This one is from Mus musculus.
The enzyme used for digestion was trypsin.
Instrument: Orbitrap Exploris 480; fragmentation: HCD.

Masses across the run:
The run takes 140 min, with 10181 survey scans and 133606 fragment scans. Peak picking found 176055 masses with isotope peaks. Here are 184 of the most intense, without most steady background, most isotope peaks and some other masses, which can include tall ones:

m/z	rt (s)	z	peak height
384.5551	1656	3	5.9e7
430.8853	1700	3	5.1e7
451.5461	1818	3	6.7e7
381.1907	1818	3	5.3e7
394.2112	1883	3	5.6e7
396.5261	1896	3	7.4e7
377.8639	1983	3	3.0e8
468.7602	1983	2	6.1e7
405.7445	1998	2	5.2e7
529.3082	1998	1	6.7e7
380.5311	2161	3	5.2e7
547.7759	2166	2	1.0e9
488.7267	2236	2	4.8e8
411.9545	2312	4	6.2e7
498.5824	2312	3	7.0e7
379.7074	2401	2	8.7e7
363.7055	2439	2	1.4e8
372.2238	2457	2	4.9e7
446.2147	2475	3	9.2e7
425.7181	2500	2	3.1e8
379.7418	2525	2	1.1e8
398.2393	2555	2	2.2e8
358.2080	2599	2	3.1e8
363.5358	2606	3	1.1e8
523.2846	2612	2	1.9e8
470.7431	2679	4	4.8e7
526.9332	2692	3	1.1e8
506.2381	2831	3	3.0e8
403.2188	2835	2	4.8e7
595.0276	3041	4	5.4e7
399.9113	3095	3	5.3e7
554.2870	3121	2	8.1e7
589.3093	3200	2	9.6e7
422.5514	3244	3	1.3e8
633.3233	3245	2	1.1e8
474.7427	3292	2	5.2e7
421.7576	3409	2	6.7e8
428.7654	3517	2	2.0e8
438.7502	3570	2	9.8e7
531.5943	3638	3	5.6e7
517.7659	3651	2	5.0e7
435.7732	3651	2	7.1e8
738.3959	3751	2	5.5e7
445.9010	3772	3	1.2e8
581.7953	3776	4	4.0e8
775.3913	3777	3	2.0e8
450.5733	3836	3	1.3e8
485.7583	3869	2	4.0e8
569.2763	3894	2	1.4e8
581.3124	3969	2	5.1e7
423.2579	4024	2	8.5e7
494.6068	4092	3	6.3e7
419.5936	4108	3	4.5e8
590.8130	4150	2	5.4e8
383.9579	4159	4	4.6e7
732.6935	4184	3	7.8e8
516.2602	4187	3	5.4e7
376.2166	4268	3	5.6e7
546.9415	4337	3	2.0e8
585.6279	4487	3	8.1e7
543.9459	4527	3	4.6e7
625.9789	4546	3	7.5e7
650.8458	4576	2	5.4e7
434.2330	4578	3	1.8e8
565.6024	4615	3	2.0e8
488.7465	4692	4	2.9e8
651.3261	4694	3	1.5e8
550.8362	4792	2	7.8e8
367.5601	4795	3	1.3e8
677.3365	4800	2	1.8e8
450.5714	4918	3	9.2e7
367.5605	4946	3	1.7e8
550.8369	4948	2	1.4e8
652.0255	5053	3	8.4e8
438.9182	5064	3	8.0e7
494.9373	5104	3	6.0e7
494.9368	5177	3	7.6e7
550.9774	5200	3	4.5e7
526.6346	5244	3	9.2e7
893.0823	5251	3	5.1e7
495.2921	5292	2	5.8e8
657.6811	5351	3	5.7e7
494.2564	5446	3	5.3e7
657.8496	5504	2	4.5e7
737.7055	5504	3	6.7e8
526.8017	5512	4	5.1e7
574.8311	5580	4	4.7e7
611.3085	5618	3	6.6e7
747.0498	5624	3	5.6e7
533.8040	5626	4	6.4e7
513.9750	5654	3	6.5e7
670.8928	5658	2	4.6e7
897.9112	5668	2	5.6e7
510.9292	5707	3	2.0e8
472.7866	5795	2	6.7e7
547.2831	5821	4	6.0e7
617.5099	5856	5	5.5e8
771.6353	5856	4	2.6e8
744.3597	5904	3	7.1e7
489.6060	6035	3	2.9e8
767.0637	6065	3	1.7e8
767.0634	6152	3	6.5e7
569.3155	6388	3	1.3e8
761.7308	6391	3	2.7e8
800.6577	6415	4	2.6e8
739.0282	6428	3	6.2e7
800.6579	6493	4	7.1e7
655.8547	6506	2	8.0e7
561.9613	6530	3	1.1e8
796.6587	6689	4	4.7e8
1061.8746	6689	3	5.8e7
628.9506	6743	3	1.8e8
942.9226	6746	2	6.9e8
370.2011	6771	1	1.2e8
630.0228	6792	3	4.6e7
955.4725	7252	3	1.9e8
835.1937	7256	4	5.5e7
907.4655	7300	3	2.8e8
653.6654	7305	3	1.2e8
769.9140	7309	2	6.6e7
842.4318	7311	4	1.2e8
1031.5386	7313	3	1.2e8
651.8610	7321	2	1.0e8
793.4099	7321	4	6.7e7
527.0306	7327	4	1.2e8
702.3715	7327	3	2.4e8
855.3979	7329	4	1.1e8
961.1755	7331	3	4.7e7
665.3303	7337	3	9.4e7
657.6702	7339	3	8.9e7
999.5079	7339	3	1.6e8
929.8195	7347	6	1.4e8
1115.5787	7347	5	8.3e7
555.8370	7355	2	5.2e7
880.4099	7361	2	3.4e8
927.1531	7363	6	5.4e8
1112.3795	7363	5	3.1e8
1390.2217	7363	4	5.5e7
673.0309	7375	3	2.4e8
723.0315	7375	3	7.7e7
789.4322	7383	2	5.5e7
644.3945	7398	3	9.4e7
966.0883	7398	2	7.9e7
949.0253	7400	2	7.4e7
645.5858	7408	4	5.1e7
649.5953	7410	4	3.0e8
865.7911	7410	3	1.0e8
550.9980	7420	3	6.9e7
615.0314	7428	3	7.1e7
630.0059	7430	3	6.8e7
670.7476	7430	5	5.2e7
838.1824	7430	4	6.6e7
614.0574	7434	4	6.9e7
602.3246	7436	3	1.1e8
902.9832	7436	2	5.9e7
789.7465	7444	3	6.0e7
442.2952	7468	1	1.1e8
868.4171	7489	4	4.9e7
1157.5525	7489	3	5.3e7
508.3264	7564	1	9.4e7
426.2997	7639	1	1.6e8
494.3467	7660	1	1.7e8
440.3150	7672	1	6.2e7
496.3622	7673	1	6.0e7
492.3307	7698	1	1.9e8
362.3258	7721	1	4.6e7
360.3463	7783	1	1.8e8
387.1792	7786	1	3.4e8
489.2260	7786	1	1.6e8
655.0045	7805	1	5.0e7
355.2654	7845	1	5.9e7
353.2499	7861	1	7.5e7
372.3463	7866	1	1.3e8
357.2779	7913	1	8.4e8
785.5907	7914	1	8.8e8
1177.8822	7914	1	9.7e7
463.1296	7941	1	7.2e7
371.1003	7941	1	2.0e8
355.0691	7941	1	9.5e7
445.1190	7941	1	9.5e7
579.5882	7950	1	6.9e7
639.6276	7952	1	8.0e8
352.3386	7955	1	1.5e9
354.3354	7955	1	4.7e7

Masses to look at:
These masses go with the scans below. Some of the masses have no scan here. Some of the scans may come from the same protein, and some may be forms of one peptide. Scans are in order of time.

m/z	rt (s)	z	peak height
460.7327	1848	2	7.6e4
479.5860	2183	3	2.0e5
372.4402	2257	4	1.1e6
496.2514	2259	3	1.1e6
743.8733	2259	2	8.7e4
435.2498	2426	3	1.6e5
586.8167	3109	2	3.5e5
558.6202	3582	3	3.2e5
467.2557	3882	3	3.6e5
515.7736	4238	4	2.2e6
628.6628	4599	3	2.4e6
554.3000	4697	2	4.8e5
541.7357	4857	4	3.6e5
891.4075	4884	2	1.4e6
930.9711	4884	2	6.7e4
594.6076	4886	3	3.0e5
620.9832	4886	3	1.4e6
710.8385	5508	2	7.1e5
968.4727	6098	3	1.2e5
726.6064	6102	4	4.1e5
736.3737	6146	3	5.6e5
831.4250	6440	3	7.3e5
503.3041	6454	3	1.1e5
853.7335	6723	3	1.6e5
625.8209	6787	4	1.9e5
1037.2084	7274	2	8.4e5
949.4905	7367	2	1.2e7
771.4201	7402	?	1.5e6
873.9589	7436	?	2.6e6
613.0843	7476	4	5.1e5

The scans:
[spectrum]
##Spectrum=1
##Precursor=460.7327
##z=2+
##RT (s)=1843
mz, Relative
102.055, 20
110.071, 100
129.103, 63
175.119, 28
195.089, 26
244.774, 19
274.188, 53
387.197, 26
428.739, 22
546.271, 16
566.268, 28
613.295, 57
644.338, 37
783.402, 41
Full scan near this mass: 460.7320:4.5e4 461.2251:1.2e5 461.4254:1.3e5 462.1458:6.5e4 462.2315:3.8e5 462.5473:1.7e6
Marked peaks: 175.119 y1 | 387.197 y3 | 613.295 y5 | 783.402 y7 | 195.089 b2 | 102.055 immonium E | 110.071 immonium H
Best hit: HGLPEPDR - 99%

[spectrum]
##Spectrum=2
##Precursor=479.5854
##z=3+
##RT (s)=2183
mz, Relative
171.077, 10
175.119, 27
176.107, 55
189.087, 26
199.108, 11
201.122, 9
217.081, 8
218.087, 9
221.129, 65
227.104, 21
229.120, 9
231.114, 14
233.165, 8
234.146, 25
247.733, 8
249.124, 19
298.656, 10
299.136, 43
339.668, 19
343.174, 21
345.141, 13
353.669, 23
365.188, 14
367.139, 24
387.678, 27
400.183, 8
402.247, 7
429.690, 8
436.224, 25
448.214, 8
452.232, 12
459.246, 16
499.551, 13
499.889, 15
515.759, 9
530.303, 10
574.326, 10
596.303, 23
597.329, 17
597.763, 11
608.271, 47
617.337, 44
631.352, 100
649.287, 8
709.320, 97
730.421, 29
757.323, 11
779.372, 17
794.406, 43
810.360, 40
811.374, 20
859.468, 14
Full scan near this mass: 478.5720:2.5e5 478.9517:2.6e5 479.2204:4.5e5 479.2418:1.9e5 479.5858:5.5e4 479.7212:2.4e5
Marked peaks: 175.119 y1 | 402.247 y3 | 530.303 y4 | 617.337 y5 | 730.421 y6 | 859.468 y7 | 343.174 b3 | 353.669 b6++
Best hit: ADRHPELSQNLR as its M+1 isotope - 90%

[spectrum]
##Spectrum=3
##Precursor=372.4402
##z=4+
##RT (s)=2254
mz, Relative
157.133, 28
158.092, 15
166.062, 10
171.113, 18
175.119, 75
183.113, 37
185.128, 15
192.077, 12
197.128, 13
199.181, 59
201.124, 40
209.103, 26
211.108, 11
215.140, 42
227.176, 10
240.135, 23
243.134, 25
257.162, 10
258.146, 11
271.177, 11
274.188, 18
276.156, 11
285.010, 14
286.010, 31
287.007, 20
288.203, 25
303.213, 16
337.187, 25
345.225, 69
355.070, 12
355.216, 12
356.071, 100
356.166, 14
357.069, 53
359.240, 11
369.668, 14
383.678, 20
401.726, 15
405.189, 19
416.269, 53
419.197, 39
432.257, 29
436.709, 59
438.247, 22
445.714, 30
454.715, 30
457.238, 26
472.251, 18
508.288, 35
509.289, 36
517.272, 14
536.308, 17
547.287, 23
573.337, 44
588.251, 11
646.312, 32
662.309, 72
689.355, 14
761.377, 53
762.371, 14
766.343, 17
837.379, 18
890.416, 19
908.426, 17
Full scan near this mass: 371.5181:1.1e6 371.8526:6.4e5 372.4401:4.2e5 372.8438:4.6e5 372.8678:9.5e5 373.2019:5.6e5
Marked peaks: 175.119 y1 | 288.203 y2 | 359.240 y3 | 766.343 b6 | 383.678 b6++ | 837.379 b7 | 419.197 b7++ | 908.426 b8 | 454.715 b8++ | 158.092 y1-NH3 | 271.177 y2-NH3 | 890.416 b8-H2O | 445.714 b8-H2O++
Best hit: VHERDEAAYGALR - 99%

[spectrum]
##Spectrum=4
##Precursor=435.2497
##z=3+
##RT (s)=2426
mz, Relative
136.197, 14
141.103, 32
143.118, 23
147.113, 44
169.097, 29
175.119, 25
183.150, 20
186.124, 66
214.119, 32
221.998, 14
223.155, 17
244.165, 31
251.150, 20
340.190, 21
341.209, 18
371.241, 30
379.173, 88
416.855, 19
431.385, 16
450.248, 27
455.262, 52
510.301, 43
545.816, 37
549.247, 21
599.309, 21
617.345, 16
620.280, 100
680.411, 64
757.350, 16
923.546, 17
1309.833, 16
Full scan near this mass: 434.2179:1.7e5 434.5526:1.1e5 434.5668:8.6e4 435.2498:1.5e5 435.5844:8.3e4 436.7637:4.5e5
Marked peaks: 147.113 y1 | 244.165 y2 | 455.262 y4 | 680.411 y6 | 510.301 y9++ | 545.816 y10++ | 214.119 b2 | 186.124 a2 | 340.190 int(PLE)
Best hit: NVAPLEPKPNPK - 99%

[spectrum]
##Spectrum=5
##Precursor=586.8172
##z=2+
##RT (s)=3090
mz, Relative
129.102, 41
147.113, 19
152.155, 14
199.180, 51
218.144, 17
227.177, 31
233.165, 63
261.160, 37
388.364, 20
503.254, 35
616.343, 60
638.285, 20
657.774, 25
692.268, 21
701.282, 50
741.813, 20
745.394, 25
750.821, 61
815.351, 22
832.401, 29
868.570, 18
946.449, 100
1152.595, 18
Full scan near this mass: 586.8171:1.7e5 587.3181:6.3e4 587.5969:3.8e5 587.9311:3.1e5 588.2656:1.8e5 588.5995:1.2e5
Marked peaks: 503.254 y5 | 616.343 y6 | 745.394 y7 | 832.401 y8 | 946.449 y9 | 227.177 b2 | 199.180 a2
Best hit: LINSELGSPSR - 99%

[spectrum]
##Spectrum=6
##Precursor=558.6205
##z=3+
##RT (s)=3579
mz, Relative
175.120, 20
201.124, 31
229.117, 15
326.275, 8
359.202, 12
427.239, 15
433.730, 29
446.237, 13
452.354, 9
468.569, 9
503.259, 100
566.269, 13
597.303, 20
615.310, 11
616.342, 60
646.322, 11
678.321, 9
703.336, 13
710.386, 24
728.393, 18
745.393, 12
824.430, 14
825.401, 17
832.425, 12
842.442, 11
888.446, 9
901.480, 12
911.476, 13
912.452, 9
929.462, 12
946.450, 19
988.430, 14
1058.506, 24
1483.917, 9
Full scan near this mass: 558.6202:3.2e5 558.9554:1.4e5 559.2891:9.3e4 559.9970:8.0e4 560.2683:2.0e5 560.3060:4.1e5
Against scan 5, the neutral mass is about 501.22 Da heavier. Recurring here: that scan's y5, y6, y7 and y9. Shifted by that mass: that scan's b2 to 728.393 (b6 here).
Marked peaks: 175.120 y1 | 359.202 y3 | 446.237 y4 | 503.259 y5 | 616.342 y6 | 745.393 y7 | 832.425 y8 | 946.450 y9 | 615.310 b5 | 728.393 b6 | 842.442 b7 | 929.462 b8 | 1058.506 b9 | 597.303 b5-H2O | 710.386 b6-H2O | 824.430 b7-H2O | 825.401 b7-NH3 | 911.476 b8-H2O | 912.452 b8-NH3 | 901.480 a8
Best hit: ETDRLINSELGSPSR - 99%

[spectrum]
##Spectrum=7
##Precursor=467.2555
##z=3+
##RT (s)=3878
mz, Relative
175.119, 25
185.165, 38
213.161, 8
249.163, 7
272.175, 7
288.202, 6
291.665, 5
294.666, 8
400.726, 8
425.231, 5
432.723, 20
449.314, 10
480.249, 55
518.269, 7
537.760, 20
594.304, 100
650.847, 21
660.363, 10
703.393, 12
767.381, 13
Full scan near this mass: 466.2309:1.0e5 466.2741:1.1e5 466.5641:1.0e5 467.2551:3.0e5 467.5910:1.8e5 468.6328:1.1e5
Marked peaks: 175.119 y1 | 294.666 y4++ | 480.249 y7++ | 537.760 y8++ | 594.304 y9++ | 650.847 y10++ | 213.161 b2 | 185.165 a2
Best hit: VILDLEEERQR - 99%

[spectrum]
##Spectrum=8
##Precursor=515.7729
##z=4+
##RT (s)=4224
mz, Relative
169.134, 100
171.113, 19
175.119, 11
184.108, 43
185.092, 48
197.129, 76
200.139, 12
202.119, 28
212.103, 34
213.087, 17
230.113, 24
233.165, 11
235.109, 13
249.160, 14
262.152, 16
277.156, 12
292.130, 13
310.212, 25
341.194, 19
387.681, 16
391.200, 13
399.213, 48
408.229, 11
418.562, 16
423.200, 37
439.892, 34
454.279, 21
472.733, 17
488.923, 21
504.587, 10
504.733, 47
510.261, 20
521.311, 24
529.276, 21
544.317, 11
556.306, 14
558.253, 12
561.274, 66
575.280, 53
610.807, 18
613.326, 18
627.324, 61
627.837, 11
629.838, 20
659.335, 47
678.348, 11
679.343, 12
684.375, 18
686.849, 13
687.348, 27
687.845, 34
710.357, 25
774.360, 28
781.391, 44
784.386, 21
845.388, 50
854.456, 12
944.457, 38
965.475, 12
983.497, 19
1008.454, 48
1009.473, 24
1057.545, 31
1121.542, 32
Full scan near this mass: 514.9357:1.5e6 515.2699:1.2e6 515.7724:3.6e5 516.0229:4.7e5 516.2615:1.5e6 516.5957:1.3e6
Marked peaks: 575.280 y5 | 200.139 b2 | 613.326 b11++ | 686.849 b12++ | 558.253 y5-NH3 | 521.311 b5-H2O | 678.348 b12-NH3++
Best hit: AKELPTLKDNDFINEGQK - 60%
Probably co-isolated: QTPVLYAM(+15.99)LDHSR, charge 3, m/z 516.26; its peaks: 175.119 y1 | 230.113 b2 | 262.152 y2 | 399.213 y3 | 627.324 y5 | 774.360 y6 | 845.388 y7 | 1008.454 y8 | 1121.542 y9

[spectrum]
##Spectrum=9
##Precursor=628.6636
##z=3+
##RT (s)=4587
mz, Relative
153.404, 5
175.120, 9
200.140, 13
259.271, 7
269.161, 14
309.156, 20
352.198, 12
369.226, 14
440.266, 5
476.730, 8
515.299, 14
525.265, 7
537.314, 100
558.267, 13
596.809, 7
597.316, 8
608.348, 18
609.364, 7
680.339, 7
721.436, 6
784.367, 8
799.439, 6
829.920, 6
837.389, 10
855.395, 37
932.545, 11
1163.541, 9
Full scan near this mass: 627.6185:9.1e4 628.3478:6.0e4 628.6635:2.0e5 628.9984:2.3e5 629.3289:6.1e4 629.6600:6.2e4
Marked peaks: 175.120 y1 | 369.226 y3 | 440.266 y4 | 537.314 y5 | 269.161 y5++ | 608.348 y6 | 721.436 y7 | 932.545 y9 | 515.299 y10++ | 558.267 b5 | 784.367 b7 | 855.395 b8 | 476.730 b9++ | 525.265 b10++ | 1163.541 b11 | 352.198 y3-NH3 | 837.389 b8-H2O | 309.156 int(PPN)
Best hit: ATFHTPEAPPNLAPAPPR - 99%

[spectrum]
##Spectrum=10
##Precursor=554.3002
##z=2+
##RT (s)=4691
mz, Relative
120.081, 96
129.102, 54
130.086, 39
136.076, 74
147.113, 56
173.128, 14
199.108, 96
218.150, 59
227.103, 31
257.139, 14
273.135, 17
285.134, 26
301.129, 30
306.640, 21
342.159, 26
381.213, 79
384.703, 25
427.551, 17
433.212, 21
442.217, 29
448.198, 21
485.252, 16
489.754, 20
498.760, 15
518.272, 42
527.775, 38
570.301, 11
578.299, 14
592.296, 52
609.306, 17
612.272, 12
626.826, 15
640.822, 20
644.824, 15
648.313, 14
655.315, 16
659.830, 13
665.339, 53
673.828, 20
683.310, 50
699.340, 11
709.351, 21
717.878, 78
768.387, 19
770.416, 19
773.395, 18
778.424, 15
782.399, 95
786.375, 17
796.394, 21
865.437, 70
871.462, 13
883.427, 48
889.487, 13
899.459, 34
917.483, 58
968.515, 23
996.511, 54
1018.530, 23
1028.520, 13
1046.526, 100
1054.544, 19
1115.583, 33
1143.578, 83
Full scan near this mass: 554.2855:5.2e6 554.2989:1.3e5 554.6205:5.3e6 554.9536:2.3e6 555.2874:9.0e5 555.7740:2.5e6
Marked peaks: 147.113 y1 | 665.339 y5 | 778.424 y6 | 129.102 y1-H2O | 130.086 y1-NH3 | 648.313 y5-NH3 | 381.213 y6-NH3++ | 173.128 a2 | 120.081 immonium F
Best hit: LSELEFEIK - 90%

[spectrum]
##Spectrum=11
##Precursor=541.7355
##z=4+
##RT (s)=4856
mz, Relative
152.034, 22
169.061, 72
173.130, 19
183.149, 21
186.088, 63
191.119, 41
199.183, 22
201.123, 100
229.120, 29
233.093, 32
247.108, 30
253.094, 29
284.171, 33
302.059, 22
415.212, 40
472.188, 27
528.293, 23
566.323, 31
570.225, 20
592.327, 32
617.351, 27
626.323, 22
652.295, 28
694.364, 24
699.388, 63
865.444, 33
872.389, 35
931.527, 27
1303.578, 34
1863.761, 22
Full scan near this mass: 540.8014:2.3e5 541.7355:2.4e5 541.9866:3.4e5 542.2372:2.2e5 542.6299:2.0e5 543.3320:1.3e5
Marked peaks: 284.171 y2 | 415.212 y3 | 528.293 y4 | 872.389 y7 | 186.088 b2 | 169.061 b2-NH3
Best hit: GQYNFDHPDAFDNDLMHK - 90%

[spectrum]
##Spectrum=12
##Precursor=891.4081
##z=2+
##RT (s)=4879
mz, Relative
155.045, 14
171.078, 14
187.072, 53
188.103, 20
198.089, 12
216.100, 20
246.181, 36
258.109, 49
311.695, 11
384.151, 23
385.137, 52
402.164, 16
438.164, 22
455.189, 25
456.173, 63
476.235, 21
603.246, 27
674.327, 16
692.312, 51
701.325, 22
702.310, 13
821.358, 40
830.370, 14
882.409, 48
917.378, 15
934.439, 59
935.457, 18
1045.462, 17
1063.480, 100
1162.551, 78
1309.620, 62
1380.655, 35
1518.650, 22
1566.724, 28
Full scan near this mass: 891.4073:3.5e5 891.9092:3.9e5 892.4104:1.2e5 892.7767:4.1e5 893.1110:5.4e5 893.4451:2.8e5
Marked peaks: 246.181 y2 | 476.235 y4 | 692.312 y6 | 821.358 y7 | 934.439 y8 | 1063.480 y9 | 1162.551 y10 | 1309.620 y11 | 1380.655 y12 | 1566.724 y14 | 216.100 b2 | 402.164 b4 | 1045.462 y9-H2O | 198.089 b2-H2O | 384.151 b4-H2O | 385.137 b4-NH3 | 455.189 b5-H2O | 456.173 b5-NH3 | 603.246 b6-NH3 | 701.325 b7-H2O | 702.310 b7-NH3 | 830.370 b8-H2O | 188.103 a2 | 882.409 prec-H2O++ | 187.072 int(GE) | 258.109 int(GEA)
Best hit: QSGEAFVELESEDDVK - 99%

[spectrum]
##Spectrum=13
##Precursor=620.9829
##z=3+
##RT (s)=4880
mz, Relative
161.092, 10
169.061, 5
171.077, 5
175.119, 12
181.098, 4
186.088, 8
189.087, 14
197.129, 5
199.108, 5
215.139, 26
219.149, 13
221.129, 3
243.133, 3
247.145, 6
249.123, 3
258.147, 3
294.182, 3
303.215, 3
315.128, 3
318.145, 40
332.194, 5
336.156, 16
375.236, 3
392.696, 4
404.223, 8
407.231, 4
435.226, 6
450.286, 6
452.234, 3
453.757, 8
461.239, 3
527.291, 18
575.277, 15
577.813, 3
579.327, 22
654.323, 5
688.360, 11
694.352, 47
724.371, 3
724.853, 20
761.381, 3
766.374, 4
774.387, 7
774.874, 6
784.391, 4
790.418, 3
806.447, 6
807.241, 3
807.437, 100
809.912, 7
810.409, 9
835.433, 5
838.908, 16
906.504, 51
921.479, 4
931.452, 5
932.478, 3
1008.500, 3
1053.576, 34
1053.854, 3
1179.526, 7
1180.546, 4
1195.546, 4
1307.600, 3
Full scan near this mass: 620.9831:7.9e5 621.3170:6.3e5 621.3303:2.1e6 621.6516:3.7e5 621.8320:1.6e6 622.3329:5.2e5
Marked peaks: 332.194 y3 | 461.239 y4 | 575.277 y5 | 688.360 y6 | 835.433 y7 | 1179.526 y10 | 1307.600 y11 | 654.323 y11++ | 761.381 y13++ | 809.912 y14++ | 243.133 b2 | 258.147 y2-NH3 | 1008.500 b9-H2O | 215.139 a2 | 810.409 y14++ isotope
Best hit: ELPTLKDNDFINEGQK - 90%

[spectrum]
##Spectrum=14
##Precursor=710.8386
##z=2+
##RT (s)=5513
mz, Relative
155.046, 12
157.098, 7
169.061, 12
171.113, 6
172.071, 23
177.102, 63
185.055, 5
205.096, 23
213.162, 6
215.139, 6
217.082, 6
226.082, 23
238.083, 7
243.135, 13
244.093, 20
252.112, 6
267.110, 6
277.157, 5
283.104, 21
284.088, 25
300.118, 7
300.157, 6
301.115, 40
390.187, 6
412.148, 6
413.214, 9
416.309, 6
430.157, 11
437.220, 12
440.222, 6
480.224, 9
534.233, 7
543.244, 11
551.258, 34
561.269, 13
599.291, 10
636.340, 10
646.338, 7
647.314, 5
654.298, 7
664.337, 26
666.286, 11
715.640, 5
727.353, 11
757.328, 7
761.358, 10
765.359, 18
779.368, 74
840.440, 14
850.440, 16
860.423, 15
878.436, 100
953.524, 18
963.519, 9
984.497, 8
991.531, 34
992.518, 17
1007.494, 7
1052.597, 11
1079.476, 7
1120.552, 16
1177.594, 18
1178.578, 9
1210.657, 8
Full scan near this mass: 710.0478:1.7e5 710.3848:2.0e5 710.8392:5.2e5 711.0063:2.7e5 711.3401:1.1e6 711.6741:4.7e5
Marked peaks: 765.359 y6 | 878.436 y7 | 543.244 b5 | 727.353 b7 | 860.423 y7-H2O | 217.082 a2
Best hit: DEVQALAFDEQR - 90%

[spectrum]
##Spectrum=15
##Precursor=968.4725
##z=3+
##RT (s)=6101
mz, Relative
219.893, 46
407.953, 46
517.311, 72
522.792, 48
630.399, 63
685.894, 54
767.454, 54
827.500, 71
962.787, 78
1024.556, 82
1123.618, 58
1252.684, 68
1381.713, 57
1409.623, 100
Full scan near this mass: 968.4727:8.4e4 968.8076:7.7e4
Marked peaks: 517.311 y4 | 630.399 y5 | 767.454 y6 | 1024.556 y8 | 1123.618 y9 | 1381.713 y11 | 1409.623 b12
Best hit: STAYERLENTEDIEEVEQHIQTIR - 90%

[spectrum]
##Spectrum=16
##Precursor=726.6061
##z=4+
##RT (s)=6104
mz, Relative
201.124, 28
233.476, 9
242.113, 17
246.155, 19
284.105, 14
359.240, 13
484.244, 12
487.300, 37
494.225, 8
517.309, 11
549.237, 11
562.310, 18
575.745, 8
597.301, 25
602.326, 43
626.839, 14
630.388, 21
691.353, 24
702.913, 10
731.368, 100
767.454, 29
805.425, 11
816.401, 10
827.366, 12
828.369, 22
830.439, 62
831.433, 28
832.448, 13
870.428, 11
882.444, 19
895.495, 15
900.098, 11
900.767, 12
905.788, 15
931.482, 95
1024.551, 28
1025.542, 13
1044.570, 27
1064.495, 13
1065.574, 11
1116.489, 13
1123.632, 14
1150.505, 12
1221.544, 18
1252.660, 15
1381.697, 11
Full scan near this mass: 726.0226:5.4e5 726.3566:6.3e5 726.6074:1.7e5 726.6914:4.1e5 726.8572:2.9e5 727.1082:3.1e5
The same neutral mass as scan 15, at another charge and at about the same time. Shared peaks include scan 15's y4, y5, y6, y8, y9 and y11.
Marked peaks: 517.309 y4 | 630.388 y5 | 767.454 y6 | 895.495 y7 | 1024.551 y8 | 1123.632 y9 | 562.310 y9++ | 1252.660 y10 | 626.839 y10++ | 1381.697 y11 | 691.353 y11++ | 805.425 y13++ | 905.788 y22+++ | 1064.495 b9 | 242.113 b3-H2O
Best hit: STAYERLENTEDIEEVEQHIQTIR - 90%
Probably co-isolated: WNTDNTLGTEITVEDQLAR, charge 3, m/z 726.02; its peaks: 246.155 y2 | 359.240 y3 | 487.300 y4 | 602.326 y5 | 731.368 y6 | 830.439 y7 | 931.482 y8 | 1044.570 y9

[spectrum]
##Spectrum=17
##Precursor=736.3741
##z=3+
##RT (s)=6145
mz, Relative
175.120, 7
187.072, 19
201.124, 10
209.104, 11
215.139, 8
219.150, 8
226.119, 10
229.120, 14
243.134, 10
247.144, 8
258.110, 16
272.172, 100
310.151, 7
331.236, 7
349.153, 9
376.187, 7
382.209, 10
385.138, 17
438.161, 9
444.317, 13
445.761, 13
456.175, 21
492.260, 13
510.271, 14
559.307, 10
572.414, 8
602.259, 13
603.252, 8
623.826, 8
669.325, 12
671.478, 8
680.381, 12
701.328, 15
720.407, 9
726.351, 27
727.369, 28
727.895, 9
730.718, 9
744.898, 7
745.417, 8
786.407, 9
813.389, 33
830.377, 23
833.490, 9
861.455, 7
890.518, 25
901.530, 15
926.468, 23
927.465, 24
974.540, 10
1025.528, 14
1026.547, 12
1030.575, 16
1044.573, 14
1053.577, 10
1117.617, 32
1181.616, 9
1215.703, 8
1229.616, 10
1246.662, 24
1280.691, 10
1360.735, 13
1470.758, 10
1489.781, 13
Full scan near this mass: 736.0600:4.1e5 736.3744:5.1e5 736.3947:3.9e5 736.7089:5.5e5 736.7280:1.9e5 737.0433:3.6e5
Against scan 12, this peptide measures about 425.30 Da heavier. Shifted by that mass: that scan's y2 to 671.478 (y6 here), y4 to 901.530 (y8 here), y6 to 1117.617 (y10 here), y7 to 1246.662 (y11 here).
Marked peaks: 331.236 y3 | 444.317 y4 | 572.414 y5 | 671.478 y6 | 901.530 y8 | 1030.575 y9 | 1117.617 y10 | 559.307 y10++ | 1246.662 y11 | 623.826 y11++ | 680.381 y12++ | 744.898 y13++ | 1229.616 y11-NH3 | 1470.758 y13-H2O | 385.138 b4-NH3 | 456.175 b5-NH3 | 602.259 b6-H2O | 603.252 b6-NH3 | 701.328 b7-H2O | 830.377 b8-H2O | 258.110 int(GEA) | 376.187 int(FVE)
Best hit: QSGEAFVELESEDDVKLALK - 99%
Probably co-isolated: AHTSIPLLGYQVISGPQGDPR, charge 3, m/z 736.06; its peaks: 175.120 y1 | 209.104 b2 | 272.172 y2 | 310.151 b3 | 720.407 b7 | 726.351 y7 | 813.389 y8 | 833.490 b8 | 926.468 y9 | 1053.577 b10

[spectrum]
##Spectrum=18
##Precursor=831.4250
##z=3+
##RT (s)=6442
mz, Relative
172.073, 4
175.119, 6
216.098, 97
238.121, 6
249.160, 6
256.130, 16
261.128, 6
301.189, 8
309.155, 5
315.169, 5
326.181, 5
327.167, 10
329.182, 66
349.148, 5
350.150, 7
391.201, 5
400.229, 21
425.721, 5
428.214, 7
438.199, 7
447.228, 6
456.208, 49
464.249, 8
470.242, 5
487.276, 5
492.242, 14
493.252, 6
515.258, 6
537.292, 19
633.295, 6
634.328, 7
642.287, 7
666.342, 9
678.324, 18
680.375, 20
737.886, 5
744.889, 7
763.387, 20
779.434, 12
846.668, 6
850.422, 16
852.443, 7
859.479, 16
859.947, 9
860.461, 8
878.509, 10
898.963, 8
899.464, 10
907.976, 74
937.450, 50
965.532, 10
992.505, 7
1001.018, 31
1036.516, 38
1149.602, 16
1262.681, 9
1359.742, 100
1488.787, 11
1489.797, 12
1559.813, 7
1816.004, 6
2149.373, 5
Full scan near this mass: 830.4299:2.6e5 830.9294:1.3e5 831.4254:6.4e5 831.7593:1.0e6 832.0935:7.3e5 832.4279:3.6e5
Marked peaks: 175.119 y1 | 400.229 y3 | 537.292 y4 | 666.342 y5 | 763.387 y6 | 850.422 y7 | 937.450 y8 | 1036.516 y9 | 1149.602 y10 | 1262.681 y11 | 1359.742 y12 | 680.375 y12++ | 1488.787 y13 | 744.889 y13++ | 1559.813 y14 | 907.976 y17++ | 1001.018 y18++ | 216.098 b2 | 329.182 b3 | 492.242 b4 | 678.324 b5 | 898.963 y17-H2O++ | 899.464 y17-NH3++ | 992.505 y18-NH3++ | 301.189 a3 | 464.249 a4 | 238.121 int(PGT-H2O) | 256.130 int(PGT) | 327.167 int(PGTA) | 350.150 int(YW) | 391.201 int(NLY) | 456.208 int(PGTAE) | 1489.797 y13 isotope
Best hit: TNLYWPGTAEPLLVSSPEHPQR - 99%

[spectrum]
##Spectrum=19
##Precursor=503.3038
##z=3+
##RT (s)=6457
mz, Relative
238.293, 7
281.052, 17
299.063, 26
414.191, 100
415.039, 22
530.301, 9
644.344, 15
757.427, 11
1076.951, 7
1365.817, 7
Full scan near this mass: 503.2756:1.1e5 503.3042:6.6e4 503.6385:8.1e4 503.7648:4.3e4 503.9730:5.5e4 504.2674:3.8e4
Marked peaks: 530.301 y5 | 644.344 y6 | 757.427 y7
Best hit: VQSLPLLLNQAGVR - 60%

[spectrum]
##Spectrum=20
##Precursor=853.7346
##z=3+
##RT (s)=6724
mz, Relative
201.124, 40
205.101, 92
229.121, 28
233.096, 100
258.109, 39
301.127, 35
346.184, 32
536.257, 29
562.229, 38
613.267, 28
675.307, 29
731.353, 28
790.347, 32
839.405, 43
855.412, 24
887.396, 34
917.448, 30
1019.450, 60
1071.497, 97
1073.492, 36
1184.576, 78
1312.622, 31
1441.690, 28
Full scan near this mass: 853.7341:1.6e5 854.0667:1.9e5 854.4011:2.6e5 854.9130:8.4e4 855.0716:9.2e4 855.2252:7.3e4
Marked peaks: 562.229 y4 | 675.307 y5 | 790.347 y6 | 1019.450 y8 | 233.096 b2 | 346.184 b3 | 1071.497 b9 | 536.257 b9++ | 1184.576 b10 | 1312.622 b11 | 1441.690 b12 | 205.101 a2 | 201.124 int(VT) | 229.121 int(DL) | 258.109 int(QE)
Best hit: TMLITHMQDLQEVTQDLHYEN - 99%

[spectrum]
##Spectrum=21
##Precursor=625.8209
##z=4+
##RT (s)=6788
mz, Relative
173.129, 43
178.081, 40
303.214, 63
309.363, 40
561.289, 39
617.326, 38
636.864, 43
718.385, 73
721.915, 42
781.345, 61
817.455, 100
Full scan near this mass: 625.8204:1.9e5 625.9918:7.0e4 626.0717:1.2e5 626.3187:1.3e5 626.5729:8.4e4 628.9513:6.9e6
Marked peaks: 303.214 y2 | 718.385 y7 | 817.455 y8 | 781.345 b8
Best hit: GHSLAGEEFMGLGLGNLVSGGVDKR - 60%

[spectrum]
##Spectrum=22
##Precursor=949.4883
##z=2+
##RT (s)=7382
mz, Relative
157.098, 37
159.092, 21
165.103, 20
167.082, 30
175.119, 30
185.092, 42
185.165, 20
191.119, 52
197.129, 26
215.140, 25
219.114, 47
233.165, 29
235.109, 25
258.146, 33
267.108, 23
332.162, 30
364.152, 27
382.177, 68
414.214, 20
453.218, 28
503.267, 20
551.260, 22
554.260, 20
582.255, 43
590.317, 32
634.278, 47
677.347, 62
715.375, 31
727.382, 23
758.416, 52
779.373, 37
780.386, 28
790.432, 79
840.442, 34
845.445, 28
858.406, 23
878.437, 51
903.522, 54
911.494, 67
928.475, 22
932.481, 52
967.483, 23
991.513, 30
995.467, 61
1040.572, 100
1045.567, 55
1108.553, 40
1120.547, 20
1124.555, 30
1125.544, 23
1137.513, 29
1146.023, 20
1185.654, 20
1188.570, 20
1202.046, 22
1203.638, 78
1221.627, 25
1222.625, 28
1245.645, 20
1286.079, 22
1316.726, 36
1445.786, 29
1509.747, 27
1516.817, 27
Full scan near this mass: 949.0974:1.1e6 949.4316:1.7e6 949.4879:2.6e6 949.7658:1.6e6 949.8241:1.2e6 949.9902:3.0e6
Marked peaks: 590.317 y5 | 677.347 y6 | 790.432 y7 | 903.522 y8 | 1040.572 y9 | 1203.638 y10 | 1316.726 y11 | 1445.786 y12 | 1516.817 y13 | 840.442 y14++ | 219.114 b2 | 382.177 b3 | 453.218 b4 | 582.255 b5 | 858.406 b7 | 995.467 b8 | 1108.553 b9 | 1221.627 b10 | 1509.747 b13 | 258.146 y2-H2O | 191.119 a2 | 554.260 a5 | 235.109 int(YA) | 364.152 int(YAE) | 414.214 int(LYH) | 1222.625 b10 isotope
Best hit: AFYAELYHIISSNLEK - 99%

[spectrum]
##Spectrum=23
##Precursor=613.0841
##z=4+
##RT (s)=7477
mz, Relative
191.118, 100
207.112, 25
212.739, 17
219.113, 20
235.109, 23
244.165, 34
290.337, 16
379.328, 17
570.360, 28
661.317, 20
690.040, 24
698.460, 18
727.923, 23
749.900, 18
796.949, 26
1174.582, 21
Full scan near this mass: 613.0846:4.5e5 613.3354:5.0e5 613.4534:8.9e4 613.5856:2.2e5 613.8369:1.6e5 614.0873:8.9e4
Marked peaks: 244.165 y2 | 570.360 y5 | 698.460 y6 | 727.923 y13++ | 690.040 y18+++ | 219.113 b2 | 191.118 a2 | 207.112 int(YA-CO) | 235.109 int(YA)
Best hit: AFYAELYHIISSNLEKIVNPK - 90%

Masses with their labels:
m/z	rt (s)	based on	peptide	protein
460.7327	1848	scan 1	HGLPEPDR	Arfgef2
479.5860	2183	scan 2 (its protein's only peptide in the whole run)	ADRHPELSQNLR as its M+1 isotope	Cd300a (rests on one peptide)
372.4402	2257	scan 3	VHERDEAAYGALR	Psme2
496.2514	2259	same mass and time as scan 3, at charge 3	VHERDEAAYGALR	Psme2
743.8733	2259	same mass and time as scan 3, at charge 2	VHERDEAAYGALR	Psme2
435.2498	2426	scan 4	NVAPLEPKPNPK	Rasal3
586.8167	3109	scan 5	LINSELGSPSR	Hgsnat
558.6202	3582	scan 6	ETDRLINSELGSPSR	Hgsnat
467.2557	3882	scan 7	VILDLEEERQR	Cttnbp2nl
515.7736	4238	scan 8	AKELPTLKDNDFINEGQK (uncertain)	Pip4k2a, if the peptide is right
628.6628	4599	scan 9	ATFHTPEAPPNLAPAPPR	Gpsm3
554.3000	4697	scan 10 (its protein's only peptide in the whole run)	LSELEFEIK	gag (rests on one peptide)
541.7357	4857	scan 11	GQYNFDHPDAFDNDLMHK	Uck1
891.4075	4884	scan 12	QSGEAFVELESEDDVK	Hnrnpf
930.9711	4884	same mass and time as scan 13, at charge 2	ELPTLKDNDFINEGQK	Pip4k2a
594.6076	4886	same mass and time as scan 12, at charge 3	QSGEAFVELESEDDVK	Hnrnpf
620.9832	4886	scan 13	ELPTLKDNDFINEGQK	Pip4k2a
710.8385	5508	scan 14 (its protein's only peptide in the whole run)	DEVQALAFDEQR	C1qtnf4 (rests on one peptide)
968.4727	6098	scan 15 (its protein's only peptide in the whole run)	STAYERLENTEDIEEVEQHIQTIR	Lmbrd1 (rests on one peptide)
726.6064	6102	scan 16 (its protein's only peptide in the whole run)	STAYERLENTEDIEEVEQHIQTIR	Lmbrd1 (rests on one peptide)
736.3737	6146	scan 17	QSGEAFVELESEDDVKLALK	Hnrnpf
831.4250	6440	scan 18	TNLYWPGTAEPLLVSSPEHPQR	Sgsh
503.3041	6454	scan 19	VQSLPLLLNQAGVR (uncertain)	Sgsh, if the peptide is right
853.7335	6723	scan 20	TMLITHMQDLQEVTQDLHYEN	Septin2
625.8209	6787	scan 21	GHSLAGEEFMGLGLGNLVSGGVDKR (uncertain)	Arfgef2, if the peptide is right
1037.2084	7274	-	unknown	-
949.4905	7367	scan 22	AFYAELYHIISSNLEK	Psme2
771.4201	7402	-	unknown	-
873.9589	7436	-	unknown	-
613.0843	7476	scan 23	AFYAELYHIISSNLEKIVNPK	Psme2

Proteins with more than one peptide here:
- Scans 3, 22 and 23: 3 peptides of Proteasome activator complex subunit 2 (Psme2, P97372). These scans cover residues 191-203 and 211-231 of its 239 residues.
- Scans 5 and 6: 2 peptides of Heparan-alpha-glucosaminide N-acetyltransferase (Hgsnat, Q3UDW8). These scans cover residues 227-241 of its 656 residues.
- Scans 12 and 17: 2 peptides of Heterogeneous nuclear ribonucleoprotein F (Hnrnpf, Q9Z2X1). These scans cover residues 53-72 of its 415 residues.